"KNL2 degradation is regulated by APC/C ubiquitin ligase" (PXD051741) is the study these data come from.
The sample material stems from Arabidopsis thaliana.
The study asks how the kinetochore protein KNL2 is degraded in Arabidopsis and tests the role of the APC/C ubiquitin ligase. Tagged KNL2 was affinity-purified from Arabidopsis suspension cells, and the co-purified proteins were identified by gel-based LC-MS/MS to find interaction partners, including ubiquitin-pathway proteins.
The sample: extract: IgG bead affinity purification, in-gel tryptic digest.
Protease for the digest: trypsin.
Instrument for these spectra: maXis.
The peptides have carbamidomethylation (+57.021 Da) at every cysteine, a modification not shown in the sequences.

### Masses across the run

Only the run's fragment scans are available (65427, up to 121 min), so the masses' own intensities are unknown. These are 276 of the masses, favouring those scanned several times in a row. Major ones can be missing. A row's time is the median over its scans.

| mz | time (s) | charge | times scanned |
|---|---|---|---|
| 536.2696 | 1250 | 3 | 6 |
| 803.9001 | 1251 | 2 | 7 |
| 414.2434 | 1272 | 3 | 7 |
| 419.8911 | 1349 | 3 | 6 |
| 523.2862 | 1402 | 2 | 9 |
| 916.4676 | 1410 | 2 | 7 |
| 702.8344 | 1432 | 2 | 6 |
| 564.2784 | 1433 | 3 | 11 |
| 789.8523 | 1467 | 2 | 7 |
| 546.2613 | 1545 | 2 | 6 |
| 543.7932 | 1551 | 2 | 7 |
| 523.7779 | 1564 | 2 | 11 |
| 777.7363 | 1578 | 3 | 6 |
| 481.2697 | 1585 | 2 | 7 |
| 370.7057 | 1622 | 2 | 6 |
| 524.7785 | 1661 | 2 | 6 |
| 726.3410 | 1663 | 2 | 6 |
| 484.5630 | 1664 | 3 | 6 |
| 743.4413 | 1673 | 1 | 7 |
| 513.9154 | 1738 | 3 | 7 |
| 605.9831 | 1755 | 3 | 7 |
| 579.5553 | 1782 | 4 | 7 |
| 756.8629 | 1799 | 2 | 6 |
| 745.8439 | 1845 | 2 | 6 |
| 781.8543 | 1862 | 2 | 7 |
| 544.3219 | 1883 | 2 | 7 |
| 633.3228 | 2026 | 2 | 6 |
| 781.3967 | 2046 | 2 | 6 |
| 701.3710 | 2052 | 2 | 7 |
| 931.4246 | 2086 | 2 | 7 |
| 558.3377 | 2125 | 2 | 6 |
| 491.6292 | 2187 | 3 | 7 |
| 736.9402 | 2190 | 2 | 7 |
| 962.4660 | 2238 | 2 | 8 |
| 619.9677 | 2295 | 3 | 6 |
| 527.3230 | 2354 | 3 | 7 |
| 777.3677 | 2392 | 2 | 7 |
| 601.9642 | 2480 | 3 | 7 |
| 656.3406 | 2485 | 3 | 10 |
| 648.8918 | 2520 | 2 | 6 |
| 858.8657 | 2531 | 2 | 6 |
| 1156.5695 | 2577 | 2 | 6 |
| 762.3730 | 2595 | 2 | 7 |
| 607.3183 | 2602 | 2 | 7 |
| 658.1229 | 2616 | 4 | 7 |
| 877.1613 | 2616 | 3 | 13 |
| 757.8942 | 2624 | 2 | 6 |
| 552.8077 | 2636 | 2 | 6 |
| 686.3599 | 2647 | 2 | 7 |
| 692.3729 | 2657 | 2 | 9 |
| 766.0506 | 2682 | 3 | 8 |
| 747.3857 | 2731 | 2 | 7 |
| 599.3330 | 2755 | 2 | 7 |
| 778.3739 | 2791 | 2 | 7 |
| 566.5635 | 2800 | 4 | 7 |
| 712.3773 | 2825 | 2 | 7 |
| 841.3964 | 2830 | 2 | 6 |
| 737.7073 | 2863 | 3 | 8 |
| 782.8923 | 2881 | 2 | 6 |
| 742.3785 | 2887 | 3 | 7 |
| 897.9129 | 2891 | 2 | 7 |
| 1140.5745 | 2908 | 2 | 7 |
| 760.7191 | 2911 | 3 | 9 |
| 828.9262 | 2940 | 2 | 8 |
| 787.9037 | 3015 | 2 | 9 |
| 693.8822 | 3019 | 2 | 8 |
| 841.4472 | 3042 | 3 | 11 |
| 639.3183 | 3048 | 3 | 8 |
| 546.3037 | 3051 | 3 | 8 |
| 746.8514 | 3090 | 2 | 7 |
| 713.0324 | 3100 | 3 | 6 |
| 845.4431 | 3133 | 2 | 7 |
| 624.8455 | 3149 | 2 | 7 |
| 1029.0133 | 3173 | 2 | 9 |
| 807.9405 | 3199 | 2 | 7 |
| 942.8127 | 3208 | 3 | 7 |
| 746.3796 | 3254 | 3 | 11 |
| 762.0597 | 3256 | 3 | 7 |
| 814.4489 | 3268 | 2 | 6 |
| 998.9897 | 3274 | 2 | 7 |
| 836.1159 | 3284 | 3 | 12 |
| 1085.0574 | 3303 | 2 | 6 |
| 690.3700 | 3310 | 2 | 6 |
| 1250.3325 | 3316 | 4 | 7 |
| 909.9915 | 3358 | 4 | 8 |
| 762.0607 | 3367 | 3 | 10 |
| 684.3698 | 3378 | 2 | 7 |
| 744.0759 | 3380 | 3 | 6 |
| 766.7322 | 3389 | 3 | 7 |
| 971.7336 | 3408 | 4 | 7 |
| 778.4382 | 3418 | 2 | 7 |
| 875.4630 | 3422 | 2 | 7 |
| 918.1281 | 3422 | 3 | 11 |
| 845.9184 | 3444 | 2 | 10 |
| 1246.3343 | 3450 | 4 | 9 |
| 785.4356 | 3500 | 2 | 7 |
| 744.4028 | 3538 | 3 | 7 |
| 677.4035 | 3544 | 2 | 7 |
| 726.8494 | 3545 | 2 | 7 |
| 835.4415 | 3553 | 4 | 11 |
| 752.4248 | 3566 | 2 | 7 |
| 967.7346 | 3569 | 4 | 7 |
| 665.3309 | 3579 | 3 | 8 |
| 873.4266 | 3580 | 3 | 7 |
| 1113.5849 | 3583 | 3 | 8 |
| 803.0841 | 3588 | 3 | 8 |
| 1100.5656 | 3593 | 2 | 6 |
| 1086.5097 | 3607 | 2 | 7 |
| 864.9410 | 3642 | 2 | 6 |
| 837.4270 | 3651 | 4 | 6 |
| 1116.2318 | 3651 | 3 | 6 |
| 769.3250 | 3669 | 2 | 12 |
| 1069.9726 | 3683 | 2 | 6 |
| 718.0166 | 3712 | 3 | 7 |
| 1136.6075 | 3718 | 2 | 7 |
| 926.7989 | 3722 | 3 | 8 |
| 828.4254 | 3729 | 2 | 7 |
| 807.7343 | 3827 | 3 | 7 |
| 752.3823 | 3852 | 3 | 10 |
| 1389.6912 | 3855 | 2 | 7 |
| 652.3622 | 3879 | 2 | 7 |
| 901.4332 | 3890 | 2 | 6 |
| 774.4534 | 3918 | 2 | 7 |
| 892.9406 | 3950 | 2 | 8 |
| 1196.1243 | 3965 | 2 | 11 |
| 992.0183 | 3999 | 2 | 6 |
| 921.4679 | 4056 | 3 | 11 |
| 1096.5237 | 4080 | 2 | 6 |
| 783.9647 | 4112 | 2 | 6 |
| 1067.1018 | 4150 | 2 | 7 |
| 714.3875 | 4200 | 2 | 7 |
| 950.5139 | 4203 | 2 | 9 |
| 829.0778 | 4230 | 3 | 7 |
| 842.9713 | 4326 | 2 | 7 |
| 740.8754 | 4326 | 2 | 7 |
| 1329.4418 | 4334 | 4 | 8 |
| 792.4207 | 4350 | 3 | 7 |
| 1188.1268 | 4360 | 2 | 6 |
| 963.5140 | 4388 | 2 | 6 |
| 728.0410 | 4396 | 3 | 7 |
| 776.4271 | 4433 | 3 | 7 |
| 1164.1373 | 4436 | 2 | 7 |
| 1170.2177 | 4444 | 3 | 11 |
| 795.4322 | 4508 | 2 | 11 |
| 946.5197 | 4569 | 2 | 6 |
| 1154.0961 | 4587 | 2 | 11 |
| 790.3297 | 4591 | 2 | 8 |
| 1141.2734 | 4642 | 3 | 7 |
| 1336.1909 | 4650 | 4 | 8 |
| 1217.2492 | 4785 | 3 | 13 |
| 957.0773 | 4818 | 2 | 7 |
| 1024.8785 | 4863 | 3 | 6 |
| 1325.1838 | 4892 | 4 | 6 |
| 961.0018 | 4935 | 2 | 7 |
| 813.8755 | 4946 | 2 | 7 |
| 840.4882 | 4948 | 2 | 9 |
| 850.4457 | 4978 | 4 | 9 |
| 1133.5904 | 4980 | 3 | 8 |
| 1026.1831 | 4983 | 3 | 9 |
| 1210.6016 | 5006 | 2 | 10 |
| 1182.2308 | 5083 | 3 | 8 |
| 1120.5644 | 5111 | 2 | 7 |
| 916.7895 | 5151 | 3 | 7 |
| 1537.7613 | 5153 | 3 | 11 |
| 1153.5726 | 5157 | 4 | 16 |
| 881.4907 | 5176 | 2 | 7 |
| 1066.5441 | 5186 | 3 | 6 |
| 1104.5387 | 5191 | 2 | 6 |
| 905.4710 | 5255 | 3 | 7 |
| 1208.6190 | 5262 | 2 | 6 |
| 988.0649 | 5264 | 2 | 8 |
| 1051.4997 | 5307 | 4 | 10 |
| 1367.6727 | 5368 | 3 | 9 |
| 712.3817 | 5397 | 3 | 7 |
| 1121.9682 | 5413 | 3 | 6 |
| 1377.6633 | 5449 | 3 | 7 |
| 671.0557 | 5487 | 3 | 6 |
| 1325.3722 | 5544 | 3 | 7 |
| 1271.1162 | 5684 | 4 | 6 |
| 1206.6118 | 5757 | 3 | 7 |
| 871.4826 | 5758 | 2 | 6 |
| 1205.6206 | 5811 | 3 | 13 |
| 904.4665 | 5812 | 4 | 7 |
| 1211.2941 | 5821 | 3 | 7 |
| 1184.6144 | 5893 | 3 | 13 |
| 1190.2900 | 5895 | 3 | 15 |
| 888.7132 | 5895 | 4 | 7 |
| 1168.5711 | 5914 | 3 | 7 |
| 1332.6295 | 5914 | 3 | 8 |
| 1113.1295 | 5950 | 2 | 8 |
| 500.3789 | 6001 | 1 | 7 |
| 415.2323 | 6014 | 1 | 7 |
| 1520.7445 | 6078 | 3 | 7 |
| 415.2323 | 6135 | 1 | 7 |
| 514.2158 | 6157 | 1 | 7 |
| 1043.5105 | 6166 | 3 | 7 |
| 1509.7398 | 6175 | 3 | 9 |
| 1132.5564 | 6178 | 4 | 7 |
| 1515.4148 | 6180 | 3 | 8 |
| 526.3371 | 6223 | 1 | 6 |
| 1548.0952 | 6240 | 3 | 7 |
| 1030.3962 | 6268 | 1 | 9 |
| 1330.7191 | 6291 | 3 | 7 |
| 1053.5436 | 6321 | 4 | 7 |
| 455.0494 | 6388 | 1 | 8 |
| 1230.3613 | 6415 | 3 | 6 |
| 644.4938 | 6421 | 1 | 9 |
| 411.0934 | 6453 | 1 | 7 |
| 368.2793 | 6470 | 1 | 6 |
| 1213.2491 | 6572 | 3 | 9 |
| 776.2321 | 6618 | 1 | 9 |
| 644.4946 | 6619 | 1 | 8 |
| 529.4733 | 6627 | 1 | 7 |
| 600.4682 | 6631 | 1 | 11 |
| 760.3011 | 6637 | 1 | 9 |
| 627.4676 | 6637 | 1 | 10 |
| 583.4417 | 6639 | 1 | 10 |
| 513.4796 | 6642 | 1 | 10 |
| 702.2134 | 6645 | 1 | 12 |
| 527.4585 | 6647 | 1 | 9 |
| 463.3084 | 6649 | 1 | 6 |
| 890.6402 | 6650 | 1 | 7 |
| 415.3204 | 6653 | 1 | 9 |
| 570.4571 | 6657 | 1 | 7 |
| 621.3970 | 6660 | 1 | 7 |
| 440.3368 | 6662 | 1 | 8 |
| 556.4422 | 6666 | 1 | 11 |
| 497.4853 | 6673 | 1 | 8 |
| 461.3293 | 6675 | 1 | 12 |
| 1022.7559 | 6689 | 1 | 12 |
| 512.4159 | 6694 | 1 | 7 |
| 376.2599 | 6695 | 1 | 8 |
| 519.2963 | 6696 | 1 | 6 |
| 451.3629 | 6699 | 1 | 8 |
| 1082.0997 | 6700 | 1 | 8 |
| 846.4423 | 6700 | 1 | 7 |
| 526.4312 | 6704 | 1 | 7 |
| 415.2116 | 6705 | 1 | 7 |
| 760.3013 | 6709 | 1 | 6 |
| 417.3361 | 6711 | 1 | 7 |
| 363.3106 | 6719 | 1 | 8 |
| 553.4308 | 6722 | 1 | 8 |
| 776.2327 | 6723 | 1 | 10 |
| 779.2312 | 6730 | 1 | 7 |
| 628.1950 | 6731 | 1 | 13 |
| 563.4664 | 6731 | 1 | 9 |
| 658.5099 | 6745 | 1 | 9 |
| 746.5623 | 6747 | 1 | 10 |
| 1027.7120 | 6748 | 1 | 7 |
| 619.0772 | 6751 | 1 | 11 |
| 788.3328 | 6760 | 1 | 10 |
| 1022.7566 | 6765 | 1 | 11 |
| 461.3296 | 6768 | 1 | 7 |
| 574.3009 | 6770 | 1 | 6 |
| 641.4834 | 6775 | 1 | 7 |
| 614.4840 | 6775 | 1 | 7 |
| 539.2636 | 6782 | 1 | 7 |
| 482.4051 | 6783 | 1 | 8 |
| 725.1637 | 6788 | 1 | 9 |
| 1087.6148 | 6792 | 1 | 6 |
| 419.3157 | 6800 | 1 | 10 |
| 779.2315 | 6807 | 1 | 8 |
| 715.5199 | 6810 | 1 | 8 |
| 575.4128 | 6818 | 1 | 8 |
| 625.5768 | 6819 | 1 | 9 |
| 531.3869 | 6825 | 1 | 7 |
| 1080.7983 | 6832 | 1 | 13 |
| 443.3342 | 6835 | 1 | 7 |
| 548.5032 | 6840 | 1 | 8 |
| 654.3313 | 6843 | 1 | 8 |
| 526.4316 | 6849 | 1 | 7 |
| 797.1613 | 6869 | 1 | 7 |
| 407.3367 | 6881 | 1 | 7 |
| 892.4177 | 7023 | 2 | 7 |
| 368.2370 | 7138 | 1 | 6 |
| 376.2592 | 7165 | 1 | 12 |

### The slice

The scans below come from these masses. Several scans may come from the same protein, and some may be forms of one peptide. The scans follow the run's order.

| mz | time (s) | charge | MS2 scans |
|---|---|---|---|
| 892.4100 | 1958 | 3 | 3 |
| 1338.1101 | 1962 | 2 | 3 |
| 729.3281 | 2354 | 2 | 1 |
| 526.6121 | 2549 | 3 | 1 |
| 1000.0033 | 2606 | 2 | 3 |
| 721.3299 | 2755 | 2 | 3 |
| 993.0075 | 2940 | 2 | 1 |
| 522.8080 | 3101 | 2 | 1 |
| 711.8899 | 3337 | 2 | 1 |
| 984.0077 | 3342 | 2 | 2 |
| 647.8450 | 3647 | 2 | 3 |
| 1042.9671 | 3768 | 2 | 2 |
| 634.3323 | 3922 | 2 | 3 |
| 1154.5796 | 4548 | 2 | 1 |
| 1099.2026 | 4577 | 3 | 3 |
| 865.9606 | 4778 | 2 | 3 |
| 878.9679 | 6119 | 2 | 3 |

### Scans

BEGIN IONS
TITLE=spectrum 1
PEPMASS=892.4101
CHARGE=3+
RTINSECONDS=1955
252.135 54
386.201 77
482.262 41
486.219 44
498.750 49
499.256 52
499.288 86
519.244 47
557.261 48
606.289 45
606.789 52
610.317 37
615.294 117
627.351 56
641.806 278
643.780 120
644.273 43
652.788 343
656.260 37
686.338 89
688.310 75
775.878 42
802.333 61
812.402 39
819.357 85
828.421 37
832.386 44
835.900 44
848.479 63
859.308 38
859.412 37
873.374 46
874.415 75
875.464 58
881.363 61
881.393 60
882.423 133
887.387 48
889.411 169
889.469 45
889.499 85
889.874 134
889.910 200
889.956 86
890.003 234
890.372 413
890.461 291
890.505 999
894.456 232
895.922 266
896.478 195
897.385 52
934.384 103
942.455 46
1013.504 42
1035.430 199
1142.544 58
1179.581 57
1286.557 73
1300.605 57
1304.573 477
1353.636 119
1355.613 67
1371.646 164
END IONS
Candidates:
1. SALNIQNSNAESAAPTATDGNEESQR (prob. 0.99)
Peaks accounted for:
386.201: b4
482.262: b5-NH3
486.219: int(PTATD)
499.288: b5
519.244: y4
610.317: b6-NH3
627.351: b6
643.780: y12-H2O(2+)
644.273: y12-NH3(2+)
652.788: y12(2+)
688.310: y13(2+)
802.333: y7-NH3
819.357: y7
828.421: b8
934.384: y8
942.455: b9
1013.504: b10
1035.430: y9
1142.544: b11
1286.557: y12-H2O
1300.605: b13
1304.573: y12
1353.636: b14-H2O
1371.646: b14

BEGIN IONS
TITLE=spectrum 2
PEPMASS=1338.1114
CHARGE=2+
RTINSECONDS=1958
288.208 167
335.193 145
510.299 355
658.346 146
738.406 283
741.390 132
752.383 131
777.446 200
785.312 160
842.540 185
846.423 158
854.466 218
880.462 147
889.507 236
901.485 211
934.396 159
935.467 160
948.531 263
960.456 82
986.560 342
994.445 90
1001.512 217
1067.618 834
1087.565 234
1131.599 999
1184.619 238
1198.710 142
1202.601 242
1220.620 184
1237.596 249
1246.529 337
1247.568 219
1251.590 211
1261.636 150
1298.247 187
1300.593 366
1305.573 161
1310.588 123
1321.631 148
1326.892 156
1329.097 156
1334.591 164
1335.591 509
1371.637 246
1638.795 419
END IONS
The same neutral mass as scan 1, at another charge and at about the same time. Shared peaks include scan 1's b13, b14 and y8.
Candidates:
1. SALNIQNSNAESAAPTATDGNEESQR (prob. 0.60)
Peaks accounted for:
741.390: b7
934.396: y8
1300.593: b13
1329.097: parent-H2O(2+)
1371.637: b14

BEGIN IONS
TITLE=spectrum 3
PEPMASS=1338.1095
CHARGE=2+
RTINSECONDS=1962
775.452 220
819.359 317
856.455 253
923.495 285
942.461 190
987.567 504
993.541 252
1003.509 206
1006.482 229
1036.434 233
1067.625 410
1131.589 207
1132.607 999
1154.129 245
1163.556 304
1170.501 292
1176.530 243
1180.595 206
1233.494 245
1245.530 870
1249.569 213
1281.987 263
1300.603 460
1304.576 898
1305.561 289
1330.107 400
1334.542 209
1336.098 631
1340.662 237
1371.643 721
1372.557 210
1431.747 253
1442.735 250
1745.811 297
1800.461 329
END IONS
Same neutral mass as scan 1, in a different charge state and at about the same time. Recurring here: scan 1's b9, b13, b14, y7 and y12.
Candidates:
1. SALNIQNSNAESAAPTATDGNEESQR (prob. 0.60)
Peaks accounted for:
819.359: y7
942.461: b9
1300.603: b13
1304.576: y12
1371.643: b14

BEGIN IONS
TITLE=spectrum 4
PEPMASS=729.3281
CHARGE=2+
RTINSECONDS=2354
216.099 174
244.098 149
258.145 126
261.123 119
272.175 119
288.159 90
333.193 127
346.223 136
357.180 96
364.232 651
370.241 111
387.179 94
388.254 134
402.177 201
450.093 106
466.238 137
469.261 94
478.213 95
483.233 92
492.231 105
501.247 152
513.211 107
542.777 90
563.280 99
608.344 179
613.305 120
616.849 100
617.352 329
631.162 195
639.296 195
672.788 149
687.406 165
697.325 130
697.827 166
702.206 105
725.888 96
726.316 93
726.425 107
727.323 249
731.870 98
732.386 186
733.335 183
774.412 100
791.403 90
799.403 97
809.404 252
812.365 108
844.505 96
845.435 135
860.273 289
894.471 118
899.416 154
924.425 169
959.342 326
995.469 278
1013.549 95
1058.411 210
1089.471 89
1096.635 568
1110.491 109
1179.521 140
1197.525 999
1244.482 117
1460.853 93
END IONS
Candidates:
1. LM[Oxidation]SDADGLFSEEK (prob. 0.99)
Peaks accounted for:
258.145: y2-H2O
261.123: b2
492.231: y4
639.296: y5
672.788: y12(2+)
697.325: parent-CH4SO(2+)
697.827: parent-CH4SO(2+)+i
791.403: y7-H2O
809.404: y7
924.425: y8
995.469: y9
1110.491: y10
1179.521: y11-H2O
1197.525: y11

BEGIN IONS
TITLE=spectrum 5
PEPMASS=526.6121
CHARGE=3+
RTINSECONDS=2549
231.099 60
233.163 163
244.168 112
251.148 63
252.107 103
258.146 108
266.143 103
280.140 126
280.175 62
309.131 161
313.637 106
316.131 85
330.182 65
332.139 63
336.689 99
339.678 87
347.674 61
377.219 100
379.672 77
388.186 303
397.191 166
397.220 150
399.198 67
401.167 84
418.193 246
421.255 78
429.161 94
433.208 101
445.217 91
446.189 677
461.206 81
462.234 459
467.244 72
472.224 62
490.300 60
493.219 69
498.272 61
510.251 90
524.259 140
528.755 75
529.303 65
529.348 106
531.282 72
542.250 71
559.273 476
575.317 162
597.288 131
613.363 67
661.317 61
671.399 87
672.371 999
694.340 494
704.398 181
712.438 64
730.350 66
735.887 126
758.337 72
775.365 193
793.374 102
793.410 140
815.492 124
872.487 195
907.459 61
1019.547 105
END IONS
Candidates:
1. NHGHLFSLPLWEK (prob. 0.99)
Peaks accounted for:
251.148: int(HL)
252.107: b2
258.146: y2-H2O
280.140: b5(2+)
309.131: b3
316.131: int(WE)
336.689: y5(2+)
388.186: b7-H2O(2+)
397.191: b7(2+)
397.220: int(PLW)
418.193: a4
429.161: b4-NH3
446.189: b4
462.234: y3
531.282: a5
542.250: b5-NH3
559.273: b5
575.317: y4
672.371: y5
775.365: b7-H2O
793.374: b7
872.487: y7
1019.547: y8

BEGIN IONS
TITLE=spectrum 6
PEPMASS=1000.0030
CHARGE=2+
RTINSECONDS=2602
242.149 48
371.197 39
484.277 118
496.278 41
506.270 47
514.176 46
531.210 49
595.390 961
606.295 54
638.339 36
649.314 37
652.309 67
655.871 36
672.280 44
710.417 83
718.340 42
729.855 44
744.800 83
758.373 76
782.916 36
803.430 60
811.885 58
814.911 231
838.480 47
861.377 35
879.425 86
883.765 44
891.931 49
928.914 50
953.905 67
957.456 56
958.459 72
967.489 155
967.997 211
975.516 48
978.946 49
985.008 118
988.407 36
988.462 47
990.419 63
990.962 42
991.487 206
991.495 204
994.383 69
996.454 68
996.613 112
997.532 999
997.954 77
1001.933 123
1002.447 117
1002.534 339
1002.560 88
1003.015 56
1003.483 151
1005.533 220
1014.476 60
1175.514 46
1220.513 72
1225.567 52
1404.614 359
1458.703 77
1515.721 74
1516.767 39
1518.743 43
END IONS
Candidates:
1. LQELGPM[Oxidation]TQM[Oxidation]QDPPLLR (prob. 0.99)
Peaks accounted for:
242.149: b2
371.197: b3
484.277: b4
595.390: y5
638.339: b6
710.417: y6
729.855: y12(2+)
758.373: y13(2+)
814.911: y14(2+)
838.480: y7
879.425: y15(2+)
967.489: y8-H2O
967.997: parent-CH4SO(2+)
991.487: parent-NH3(2+)
1014.476: b9
1404.614: b12
1458.703: y12
1515.721: y13

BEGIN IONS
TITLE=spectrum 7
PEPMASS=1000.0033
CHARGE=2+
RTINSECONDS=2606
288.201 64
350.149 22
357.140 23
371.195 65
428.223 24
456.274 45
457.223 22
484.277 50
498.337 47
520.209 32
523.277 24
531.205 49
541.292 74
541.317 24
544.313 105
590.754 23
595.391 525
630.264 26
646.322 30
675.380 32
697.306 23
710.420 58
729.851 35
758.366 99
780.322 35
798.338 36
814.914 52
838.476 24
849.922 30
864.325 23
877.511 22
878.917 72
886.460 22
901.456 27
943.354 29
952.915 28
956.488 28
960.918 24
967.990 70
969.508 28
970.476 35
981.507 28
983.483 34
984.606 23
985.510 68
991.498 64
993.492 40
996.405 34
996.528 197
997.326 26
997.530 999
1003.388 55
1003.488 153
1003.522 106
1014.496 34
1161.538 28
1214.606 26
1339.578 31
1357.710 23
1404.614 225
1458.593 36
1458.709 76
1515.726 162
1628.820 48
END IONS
Same precursor as scan 6 and at about the same time. The peaks in common include that scan's y5, y6, y7, y12, y12(2+), y13, y13(2+) and y14(2+).
Candidates:
1. LQELGPM[Oxidation]TQM[Oxidation]QDPPLLR (prob. 0.99)
Peaks accounted for:
288.201: y2
371.195: b3
484.277: b4
498.337: y4
523.277: b5-H2O
541.292: b5
595.391: y5
710.420: y6
729.851: y12(2+)
758.366: y13(2+)
814.914: y14(2+)
838.476: y7
985.510: y8
991.498: parent-NH3(2+)
1014.496: b9
1161.538: b10
1214.606: y10
1404.614: b12
1458.709: y12
1515.726: y13
1628.820: y14

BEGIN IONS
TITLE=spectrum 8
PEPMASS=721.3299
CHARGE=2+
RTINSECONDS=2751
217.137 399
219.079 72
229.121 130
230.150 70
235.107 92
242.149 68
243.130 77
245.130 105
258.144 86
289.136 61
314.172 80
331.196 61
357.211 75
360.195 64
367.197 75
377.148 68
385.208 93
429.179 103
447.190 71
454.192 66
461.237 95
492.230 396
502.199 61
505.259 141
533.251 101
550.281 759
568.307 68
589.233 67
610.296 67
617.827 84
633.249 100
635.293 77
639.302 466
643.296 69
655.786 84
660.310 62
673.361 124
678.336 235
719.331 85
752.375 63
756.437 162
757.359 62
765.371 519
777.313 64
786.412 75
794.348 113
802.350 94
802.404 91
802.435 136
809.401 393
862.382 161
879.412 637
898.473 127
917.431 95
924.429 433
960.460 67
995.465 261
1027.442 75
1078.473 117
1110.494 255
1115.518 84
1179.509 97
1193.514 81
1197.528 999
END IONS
Relative to scan 4, the neutral mass is about 16.00 Da lighter. The peaks in common include scan 4's y4, y5, y7, y8, y9, y10 and y11. Moved by the same mass: scan 4's b2 to 245.130.
Candidates:
1. LMSDADGLFSEEK (prob. 0.99)
Peaks accounted for:
217.137: a2
219.079: int(MS)
235.107: int(FS)
245.130: b2
258.144: y2-H2O
429.179: b4-H2O
447.190: b4
492.230: y4
633.249: b6
639.302: y5
655.786: y12-H2O(2+)
752.375: y6
809.401: y7
924.429: y8
995.465: y9
1110.494: y10
1179.509: y11-H2O
1197.528: y11

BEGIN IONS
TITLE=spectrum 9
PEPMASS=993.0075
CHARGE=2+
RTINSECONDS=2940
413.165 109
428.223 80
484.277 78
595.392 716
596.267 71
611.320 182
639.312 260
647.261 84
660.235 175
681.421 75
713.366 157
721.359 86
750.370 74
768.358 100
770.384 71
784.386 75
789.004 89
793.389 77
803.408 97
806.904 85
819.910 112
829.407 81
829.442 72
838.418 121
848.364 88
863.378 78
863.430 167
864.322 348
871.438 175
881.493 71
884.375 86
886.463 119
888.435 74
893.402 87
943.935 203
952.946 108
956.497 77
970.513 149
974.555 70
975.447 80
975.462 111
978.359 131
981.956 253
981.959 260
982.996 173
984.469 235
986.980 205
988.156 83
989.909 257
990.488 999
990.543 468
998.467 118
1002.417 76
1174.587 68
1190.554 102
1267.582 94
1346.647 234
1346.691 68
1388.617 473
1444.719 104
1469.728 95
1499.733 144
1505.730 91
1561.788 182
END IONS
Candidates:
1. LQELGPM[Oxidation]TQMQDPPLLR at M+2 (prob. 0.25)
2. LQELGPMTQM[Oxidation]QDPPLLR at M+2 (prob. 0.20)
The site of the modification is ambiguous.
Fragments explained for the leading candidate:
484.277: b4
595.392: y5
750.370: y13(2+)
768.358: b7-NH3
806.904: y14(2+)
871.438: y15(2+)
982.996: parent-H2O(2+)
1388.617: b12
1499.733: y13

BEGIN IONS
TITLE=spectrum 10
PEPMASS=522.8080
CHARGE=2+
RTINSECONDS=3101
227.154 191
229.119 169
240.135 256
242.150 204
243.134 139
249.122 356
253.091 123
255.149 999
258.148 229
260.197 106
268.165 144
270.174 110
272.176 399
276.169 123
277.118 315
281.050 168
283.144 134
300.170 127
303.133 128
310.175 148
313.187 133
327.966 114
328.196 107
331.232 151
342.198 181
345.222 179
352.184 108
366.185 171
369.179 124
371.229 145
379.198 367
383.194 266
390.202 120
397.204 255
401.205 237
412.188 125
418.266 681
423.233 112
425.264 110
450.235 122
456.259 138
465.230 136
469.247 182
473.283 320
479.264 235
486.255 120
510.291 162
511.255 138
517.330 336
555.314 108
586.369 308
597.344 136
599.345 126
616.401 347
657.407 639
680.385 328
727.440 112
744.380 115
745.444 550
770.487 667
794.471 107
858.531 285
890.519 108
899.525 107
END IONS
Candidates:
1. WLEVVSALK (prob. 0.99)
Peaks accounted for:
260.197: y2
272.176: a2
300.170: b2
331.232: y3
371.229: int(VSAL)
418.266: y4
517.330: y5
616.401: y6
727.440: y7-H2O
745.444: y7
858.531: y8

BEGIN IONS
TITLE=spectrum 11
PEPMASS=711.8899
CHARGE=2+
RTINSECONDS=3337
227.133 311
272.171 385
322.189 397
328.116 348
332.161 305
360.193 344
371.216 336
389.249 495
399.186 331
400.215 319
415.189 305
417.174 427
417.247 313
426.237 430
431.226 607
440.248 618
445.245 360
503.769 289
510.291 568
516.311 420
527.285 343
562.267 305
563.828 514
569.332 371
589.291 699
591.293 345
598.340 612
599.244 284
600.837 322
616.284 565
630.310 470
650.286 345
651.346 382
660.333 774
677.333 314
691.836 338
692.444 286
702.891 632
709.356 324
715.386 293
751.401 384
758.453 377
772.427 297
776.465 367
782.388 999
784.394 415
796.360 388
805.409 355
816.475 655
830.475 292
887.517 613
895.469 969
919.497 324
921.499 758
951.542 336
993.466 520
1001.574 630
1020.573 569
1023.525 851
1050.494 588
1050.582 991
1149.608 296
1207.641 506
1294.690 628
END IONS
Candidates:
1. KSALQIMFDTLR (prob. 0.99)
Peaks accounted for:
389.249: y3
400.215: int(SALQ)
651.346: y5
702.891: parent-H2O(2+)
772.427: b7
782.388: y6
895.469: y7
919.497: b8
1023.525: y8
1207.641: y10
1294.690: y11

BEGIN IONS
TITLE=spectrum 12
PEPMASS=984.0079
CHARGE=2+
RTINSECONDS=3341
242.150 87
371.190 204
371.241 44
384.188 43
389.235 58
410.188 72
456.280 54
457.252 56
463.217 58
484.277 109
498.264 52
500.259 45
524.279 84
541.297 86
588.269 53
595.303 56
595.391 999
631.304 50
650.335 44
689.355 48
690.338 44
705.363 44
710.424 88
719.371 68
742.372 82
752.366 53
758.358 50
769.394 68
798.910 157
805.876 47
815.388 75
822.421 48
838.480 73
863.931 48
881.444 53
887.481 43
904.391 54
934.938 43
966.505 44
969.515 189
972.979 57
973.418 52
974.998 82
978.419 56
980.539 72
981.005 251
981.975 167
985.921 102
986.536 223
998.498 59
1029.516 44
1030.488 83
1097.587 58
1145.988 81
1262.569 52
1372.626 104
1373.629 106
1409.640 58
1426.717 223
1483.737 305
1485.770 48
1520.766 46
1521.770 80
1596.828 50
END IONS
Relative to scan 6, this peptide measures about 31.99 Da lighter. The peaks in common include scan 6's b2, b3, b4, y5, y6 and y7. Shifted by that mass, divided by the ion's charge: scan 6's b12 to 1372.626, y12 to 1426.717, y13 to 1483.737, y13(2+) to 742.372, y14(2+) to 798.910.
Candidates:
1. LQELGPMTQMQDPPLLR (prob. 0.99)
Peaks accounted for:
242.150: b2
371.190: b3
456.280: a4
484.277: b4
524.279: b5-NH3
541.297: b5
595.391: y5
710.424: y6
742.372: y13(2+)
752.366: b7-NH3
769.394: b7
798.910: y14(2+)
838.480: y7
969.515: y8
974.998: parent-H2O(2+)
998.498: b9
1097.587: y9
1372.626: b12
1373.629: b12+i
1426.717: y12
1483.737: y13
1596.828: y14

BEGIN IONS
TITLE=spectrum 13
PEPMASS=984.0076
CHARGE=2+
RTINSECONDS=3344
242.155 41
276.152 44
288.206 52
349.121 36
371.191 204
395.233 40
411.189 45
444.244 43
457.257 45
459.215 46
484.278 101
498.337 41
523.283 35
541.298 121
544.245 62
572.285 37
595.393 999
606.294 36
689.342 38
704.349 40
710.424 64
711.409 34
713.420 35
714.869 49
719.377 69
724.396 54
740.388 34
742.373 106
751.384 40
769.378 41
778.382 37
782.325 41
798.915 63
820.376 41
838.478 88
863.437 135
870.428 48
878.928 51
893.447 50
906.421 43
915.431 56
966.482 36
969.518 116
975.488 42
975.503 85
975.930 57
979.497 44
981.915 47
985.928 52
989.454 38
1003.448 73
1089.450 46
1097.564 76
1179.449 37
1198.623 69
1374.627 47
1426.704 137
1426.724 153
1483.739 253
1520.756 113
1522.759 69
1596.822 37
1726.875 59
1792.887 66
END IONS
Same precursor as scan 12 and at about the same time. The peaks in common include scan 12's y7, y8, y9, y12, y13, y13(2+), y14 and y14(2+).
Candidates:
1. LQELGPMTQMQDPPLLR (prob. 0.99)
Peaks accounted for:
288.206: y2
371.191: b3
484.278: b4
498.337: y4
523.283: b5-H2O
541.298: b5
595.393: y5
710.424: y6
742.373: y13(2+)
751.384: b7-H2O
798.915: y14(2+)
838.478: y7
863.437: y15(2+)
870.428: b8
969.518: y8
975.488: parent-NH3(2+)
1097.564: y9
1198.623: y10
1426.724: y12
1483.739: y13
1596.822: y14
1792.887: b16

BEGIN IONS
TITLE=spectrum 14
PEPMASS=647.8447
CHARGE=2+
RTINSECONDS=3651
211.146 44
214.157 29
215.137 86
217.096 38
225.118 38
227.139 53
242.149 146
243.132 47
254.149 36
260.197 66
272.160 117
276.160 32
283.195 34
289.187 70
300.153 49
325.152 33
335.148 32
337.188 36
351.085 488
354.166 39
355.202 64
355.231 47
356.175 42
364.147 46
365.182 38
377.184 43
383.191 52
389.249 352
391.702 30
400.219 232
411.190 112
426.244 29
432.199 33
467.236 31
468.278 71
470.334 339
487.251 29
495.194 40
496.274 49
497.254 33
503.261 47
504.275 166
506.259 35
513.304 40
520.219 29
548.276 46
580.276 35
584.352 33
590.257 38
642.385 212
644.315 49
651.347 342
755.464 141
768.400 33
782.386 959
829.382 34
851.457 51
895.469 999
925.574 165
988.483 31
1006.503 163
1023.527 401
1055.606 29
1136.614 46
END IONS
Relative to scan 11, the neutral mass is about 128.09 Da lighter. Shared peaks include that scan's y3, y5, y6, y7 and y8.
Candidates:
1. SALQIMFDTLR (prob. 0.99)
Peaks accounted for:
215.137: int(TL)
242.149: int(LQ)
254.149: b3-H2O
272.160: b3
355.231: int(LQI)
383.191: b4-NH3
389.249: y3
391.702: y6(2+)
400.219: b4
487.251: y4-NH3
495.194: int(MFDT)
496.274: b5-NH3
503.261: y8-H2O(2+)
504.275: y4
513.304: b5
651.347: y5
782.386: y6
895.469: y7
1006.503: y8-NH3
1023.527: y8
1136.614: y9

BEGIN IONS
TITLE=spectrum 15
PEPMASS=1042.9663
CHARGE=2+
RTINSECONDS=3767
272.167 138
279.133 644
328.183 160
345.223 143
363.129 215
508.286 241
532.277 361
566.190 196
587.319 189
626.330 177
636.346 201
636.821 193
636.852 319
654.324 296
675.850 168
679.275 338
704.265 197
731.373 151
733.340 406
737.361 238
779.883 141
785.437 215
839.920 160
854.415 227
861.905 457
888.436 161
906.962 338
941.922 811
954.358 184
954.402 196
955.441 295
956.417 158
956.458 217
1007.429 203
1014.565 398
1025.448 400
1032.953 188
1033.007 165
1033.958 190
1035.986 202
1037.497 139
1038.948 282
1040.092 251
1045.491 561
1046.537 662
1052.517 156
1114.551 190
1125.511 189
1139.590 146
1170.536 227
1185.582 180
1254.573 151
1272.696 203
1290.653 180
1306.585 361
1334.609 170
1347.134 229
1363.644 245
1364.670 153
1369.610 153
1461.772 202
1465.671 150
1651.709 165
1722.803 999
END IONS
Candidates:
1. TTCPDFSYFLSEEYVAR (prob. 0.90)
Peaks accounted for:
345.223: y3
363.129: b3
508.286: y4
704.265: b6-H2O
861.905: y14(2+)
941.922: y15(2+)
954.358: b8-H2O
1033.958: parent-H2O(2+)
1363.644: y11
1722.803: y14

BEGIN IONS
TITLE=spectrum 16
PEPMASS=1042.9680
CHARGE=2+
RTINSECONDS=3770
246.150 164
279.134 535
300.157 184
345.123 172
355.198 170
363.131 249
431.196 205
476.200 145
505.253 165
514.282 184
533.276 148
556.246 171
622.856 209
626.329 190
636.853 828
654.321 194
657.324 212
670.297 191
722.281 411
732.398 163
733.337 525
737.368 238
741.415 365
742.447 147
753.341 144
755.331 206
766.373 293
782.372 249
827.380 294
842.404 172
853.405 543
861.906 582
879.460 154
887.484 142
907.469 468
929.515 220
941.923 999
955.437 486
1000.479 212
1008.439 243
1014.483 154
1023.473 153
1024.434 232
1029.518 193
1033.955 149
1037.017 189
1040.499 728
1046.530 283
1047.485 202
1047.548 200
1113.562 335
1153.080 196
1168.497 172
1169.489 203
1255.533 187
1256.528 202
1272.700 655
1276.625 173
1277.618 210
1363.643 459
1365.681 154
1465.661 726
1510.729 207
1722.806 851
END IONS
Same precursor as scan 15 and at about the same time. The peaks in common include that scan's b3, y11, y14, y14(2+) and y15(2+).
Candidates:
1. TTCPDFSYFLSEEYVAR (prob. 0.99)
Peaks accounted for:
345.123: b3-H2O
363.131: b3
722.281: b6
766.373: y6
853.405: y7
861.906: y14(2+)
941.923: y15(2+)
1033.955: parent-H2O(2+)
1113.562: y9
1276.625: y10
1277.618: y10+i
1363.643: y11
1510.729: y12
1722.806: y14

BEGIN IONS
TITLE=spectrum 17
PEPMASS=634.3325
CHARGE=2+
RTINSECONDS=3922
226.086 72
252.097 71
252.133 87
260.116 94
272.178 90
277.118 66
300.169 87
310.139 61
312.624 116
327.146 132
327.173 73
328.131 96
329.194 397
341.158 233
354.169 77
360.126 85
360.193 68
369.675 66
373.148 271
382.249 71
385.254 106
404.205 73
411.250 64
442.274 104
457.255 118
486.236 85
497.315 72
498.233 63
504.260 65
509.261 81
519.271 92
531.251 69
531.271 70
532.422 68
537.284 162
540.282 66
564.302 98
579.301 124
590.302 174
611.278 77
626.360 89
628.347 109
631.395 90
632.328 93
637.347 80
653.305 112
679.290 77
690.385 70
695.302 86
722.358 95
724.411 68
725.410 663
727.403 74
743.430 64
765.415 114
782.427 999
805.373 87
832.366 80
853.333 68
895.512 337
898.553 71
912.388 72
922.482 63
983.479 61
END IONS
Candidates:
1. DAWLGPWIPGR (prob. 0.99)
Peaks accounted for:
329.194: y3
341.158: int(GPW)
373.148: b3
442.274: y4
486.236: b4
628.347: y5
725.410: y6
765.415: y7-NH3
782.427: y7
895.512: y8

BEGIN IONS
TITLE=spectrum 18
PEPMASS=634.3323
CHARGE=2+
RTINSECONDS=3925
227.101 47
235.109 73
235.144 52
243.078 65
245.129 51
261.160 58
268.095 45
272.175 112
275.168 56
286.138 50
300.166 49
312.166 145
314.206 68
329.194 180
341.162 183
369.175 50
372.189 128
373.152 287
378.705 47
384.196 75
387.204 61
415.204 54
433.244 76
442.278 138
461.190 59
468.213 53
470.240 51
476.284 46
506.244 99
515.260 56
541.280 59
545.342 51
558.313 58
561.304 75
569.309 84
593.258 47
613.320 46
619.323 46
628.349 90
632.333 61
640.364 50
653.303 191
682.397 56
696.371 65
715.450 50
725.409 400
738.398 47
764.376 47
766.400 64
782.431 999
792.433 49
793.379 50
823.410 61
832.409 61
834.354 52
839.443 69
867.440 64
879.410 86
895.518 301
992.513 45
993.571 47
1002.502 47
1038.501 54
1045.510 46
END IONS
The same precursor as scan 17 and at about the same time. The peaks in common include that scan's b3, y3, y4, y5, y6, y7 and y8.
Candidates:
1. DAWLGPWIPGR (prob. 0.99)
Peaks accounted for:
312.166: y3-NH3
329.194: y3
341.162: int(GPW)
373.152: b3
442.278: y4
628.349: y5
725.409: y6
782.431: y7
895.518: y8

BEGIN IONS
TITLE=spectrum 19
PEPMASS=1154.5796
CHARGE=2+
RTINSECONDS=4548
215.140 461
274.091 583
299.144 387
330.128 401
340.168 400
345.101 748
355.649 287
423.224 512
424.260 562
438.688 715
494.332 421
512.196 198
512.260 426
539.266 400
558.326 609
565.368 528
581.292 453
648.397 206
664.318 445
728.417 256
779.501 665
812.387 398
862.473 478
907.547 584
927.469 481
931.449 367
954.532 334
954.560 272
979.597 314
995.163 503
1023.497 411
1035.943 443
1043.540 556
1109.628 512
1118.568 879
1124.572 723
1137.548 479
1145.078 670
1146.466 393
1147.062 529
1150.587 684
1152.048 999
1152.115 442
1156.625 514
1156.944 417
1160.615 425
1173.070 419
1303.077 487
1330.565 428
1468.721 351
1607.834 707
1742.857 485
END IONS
Candidates:
1. APLIVATLQAMCTLDEASFEK (prob. 0.90)
Peaks accounted for:
423.224: y3
494.332: b5
565.368: b6
581.292: y5
648.397: b7-H2O
779.501: b8
907.547: b9
1109.628: b11
1330.565: y11

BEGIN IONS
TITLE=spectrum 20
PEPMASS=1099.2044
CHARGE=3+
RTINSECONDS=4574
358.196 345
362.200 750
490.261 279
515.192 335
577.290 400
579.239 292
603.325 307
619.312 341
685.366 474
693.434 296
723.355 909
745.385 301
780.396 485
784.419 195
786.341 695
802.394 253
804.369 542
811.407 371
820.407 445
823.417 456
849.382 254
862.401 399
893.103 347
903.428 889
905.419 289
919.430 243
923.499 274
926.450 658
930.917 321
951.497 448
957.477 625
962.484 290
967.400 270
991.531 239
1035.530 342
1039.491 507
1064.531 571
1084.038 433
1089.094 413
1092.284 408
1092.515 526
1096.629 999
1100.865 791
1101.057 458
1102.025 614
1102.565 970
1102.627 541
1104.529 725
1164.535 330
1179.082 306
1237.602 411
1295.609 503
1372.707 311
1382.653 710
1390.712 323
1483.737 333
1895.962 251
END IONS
Candidates:
1. QEQMSSIVSNLNLLEQVGEMNQVFSQSQK (prob. 0.90)
Peaks accounted for:
362.200: y3
490.261: y4
577.290: y5
786.341: b7-H2O
804.369: b7
823.417: y7
903.428: b8
926.450: y16(2+)
951.497: y8
1237.602: y22-H2O(2+)
1382.653: y12
1895.962: b17-H2O

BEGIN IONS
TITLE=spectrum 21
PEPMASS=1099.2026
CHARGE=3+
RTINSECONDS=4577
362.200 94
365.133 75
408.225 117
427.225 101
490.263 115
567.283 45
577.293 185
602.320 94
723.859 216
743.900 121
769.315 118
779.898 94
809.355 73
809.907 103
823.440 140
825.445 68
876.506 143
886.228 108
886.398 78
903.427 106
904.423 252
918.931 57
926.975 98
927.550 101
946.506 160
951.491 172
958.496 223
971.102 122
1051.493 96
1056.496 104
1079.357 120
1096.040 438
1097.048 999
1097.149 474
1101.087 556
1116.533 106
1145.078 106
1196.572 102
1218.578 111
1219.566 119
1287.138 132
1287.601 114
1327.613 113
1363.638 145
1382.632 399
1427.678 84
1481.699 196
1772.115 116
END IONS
The same precursor as scan 20 and at about the same time. Shared peaks include that scan's b8, y3, y4, y5, y8 and y12.
Candidates:
1. QEQMSSIVSNLNLLEQVGEMNQVFSQSQK (prob. 0.90)
Peaks accounted for:
362.200: y3
490.263: y4
577.293: y5
823.440: y7
886.398: b8-NH3
903.427: b8
951.491: y8
1145.078: y20-NH3(2+)
1196.572: y10
1382.632: y12
1427.678: b13-NH3
1481.699: y13

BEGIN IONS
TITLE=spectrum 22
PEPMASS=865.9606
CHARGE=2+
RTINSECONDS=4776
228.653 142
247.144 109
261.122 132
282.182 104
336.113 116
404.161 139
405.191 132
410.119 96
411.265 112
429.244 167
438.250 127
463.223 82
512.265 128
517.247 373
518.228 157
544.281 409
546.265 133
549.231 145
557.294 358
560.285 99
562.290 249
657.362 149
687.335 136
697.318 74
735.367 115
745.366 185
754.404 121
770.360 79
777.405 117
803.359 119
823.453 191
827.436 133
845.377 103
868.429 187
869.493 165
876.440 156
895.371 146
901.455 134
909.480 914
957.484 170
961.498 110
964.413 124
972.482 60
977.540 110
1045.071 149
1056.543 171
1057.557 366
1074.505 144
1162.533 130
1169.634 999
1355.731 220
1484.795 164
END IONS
Candidates:
1. VFESVLFPIFDYVR (prob. 0.90)
Peaks accounted for:
247.144: b2
463.223: b4
544.281: b5-H2O
562.290: b5
657.362: b6-H2O
735.367: int(PIFDYV)
909.480: y7
1056.543: y8
1169.634: y9
1355.731: y11
1484.795: y12

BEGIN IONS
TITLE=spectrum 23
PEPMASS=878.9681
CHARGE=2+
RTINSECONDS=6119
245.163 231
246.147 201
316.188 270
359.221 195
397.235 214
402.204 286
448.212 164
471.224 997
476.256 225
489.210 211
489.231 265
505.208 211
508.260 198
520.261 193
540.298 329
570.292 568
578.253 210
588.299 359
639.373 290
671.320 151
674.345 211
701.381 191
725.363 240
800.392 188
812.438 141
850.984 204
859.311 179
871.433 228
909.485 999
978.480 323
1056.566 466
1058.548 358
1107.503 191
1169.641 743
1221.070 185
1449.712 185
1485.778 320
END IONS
Candidates:
1. [Delta:H(2)C(2)]-VFESVLFPIFDYVR (prob. 0.40)
Peaks accounted for:
245.163: a2
402.204: b3
471.224: b4-H2O
489.231: b4
520.261: y8-NH3(2+)
570.292: b5-H2O
588.299: b5
701.381: b6
812.438: y6
909.485: y7
1056.566: y8
1169.641: y9

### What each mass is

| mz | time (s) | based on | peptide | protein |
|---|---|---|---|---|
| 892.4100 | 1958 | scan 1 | SALNIQNSNAESAAPTATDGNEESQR | BIG2 |
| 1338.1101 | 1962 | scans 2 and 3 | SALNIQNSNAESAAPTATDGNEESQR (uncertain) | BIG2, if the peptide is right |
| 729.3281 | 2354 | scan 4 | LM[Oxidation]SDADGLFSEEK | BIG2 |
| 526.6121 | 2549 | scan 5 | NHGHLFSLPLWEK | BIG2 |
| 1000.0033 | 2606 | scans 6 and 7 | LQELGPM[Oxidation]TQM[Oxidation]QDPPLLR | BIG2 |
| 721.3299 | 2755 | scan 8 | LMSDADGLFSEEK | BIG2 |
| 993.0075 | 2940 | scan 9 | LQELGPM[Oxidation]TQMQDPPLLR at M+2 (only a guess) | BIG2, if the peptide is right |
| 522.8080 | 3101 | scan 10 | WLEVVSALK | BIG2 |
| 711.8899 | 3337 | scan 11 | KSALQIMFDTLR | BIG2 |
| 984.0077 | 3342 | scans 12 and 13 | LQELGPMTQMQDPPLLR | BIG2 |
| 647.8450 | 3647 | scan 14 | SALQIMFDTLR | BIG2 |
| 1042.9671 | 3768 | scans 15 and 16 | TTCPDFSYFLSEEYVAR | BIG2 |
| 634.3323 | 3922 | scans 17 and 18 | DAWLGPWIPGR | SWEETIE |
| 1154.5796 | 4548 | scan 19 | APLIVATLQAMCTLDEASFEK | BIG2 |
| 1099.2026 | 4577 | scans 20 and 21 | QEQMSSIVSNLNLLEQVGEMNQVFSQSQK | BIG2 |
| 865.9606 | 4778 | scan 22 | VFESVLFPIFDYVR | BIG2 |
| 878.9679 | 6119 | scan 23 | [Delta:H(2)C(2)]-VFESVLFPIFDYVR (only a guess) | BIG2, if the peptide is right |

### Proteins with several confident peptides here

- Scans 1, 4, 5, 6, 7, 8, 10, 11, 12, 13, 14, 15, 16, 19, 20, 21 and 22: 11 peptides of Brefeldin A-inhibited guanine nucleotide-exchange protein 2 (BIG2, Q9LZX8). These scans cover residues 1052-1080, 1367-1405, 1490-1511, 1516-1532, 1536-1561, 1630-1646 and 1731-1751 of its 1793 residues. Scans 2, 3, 9 and 23 may belong here too.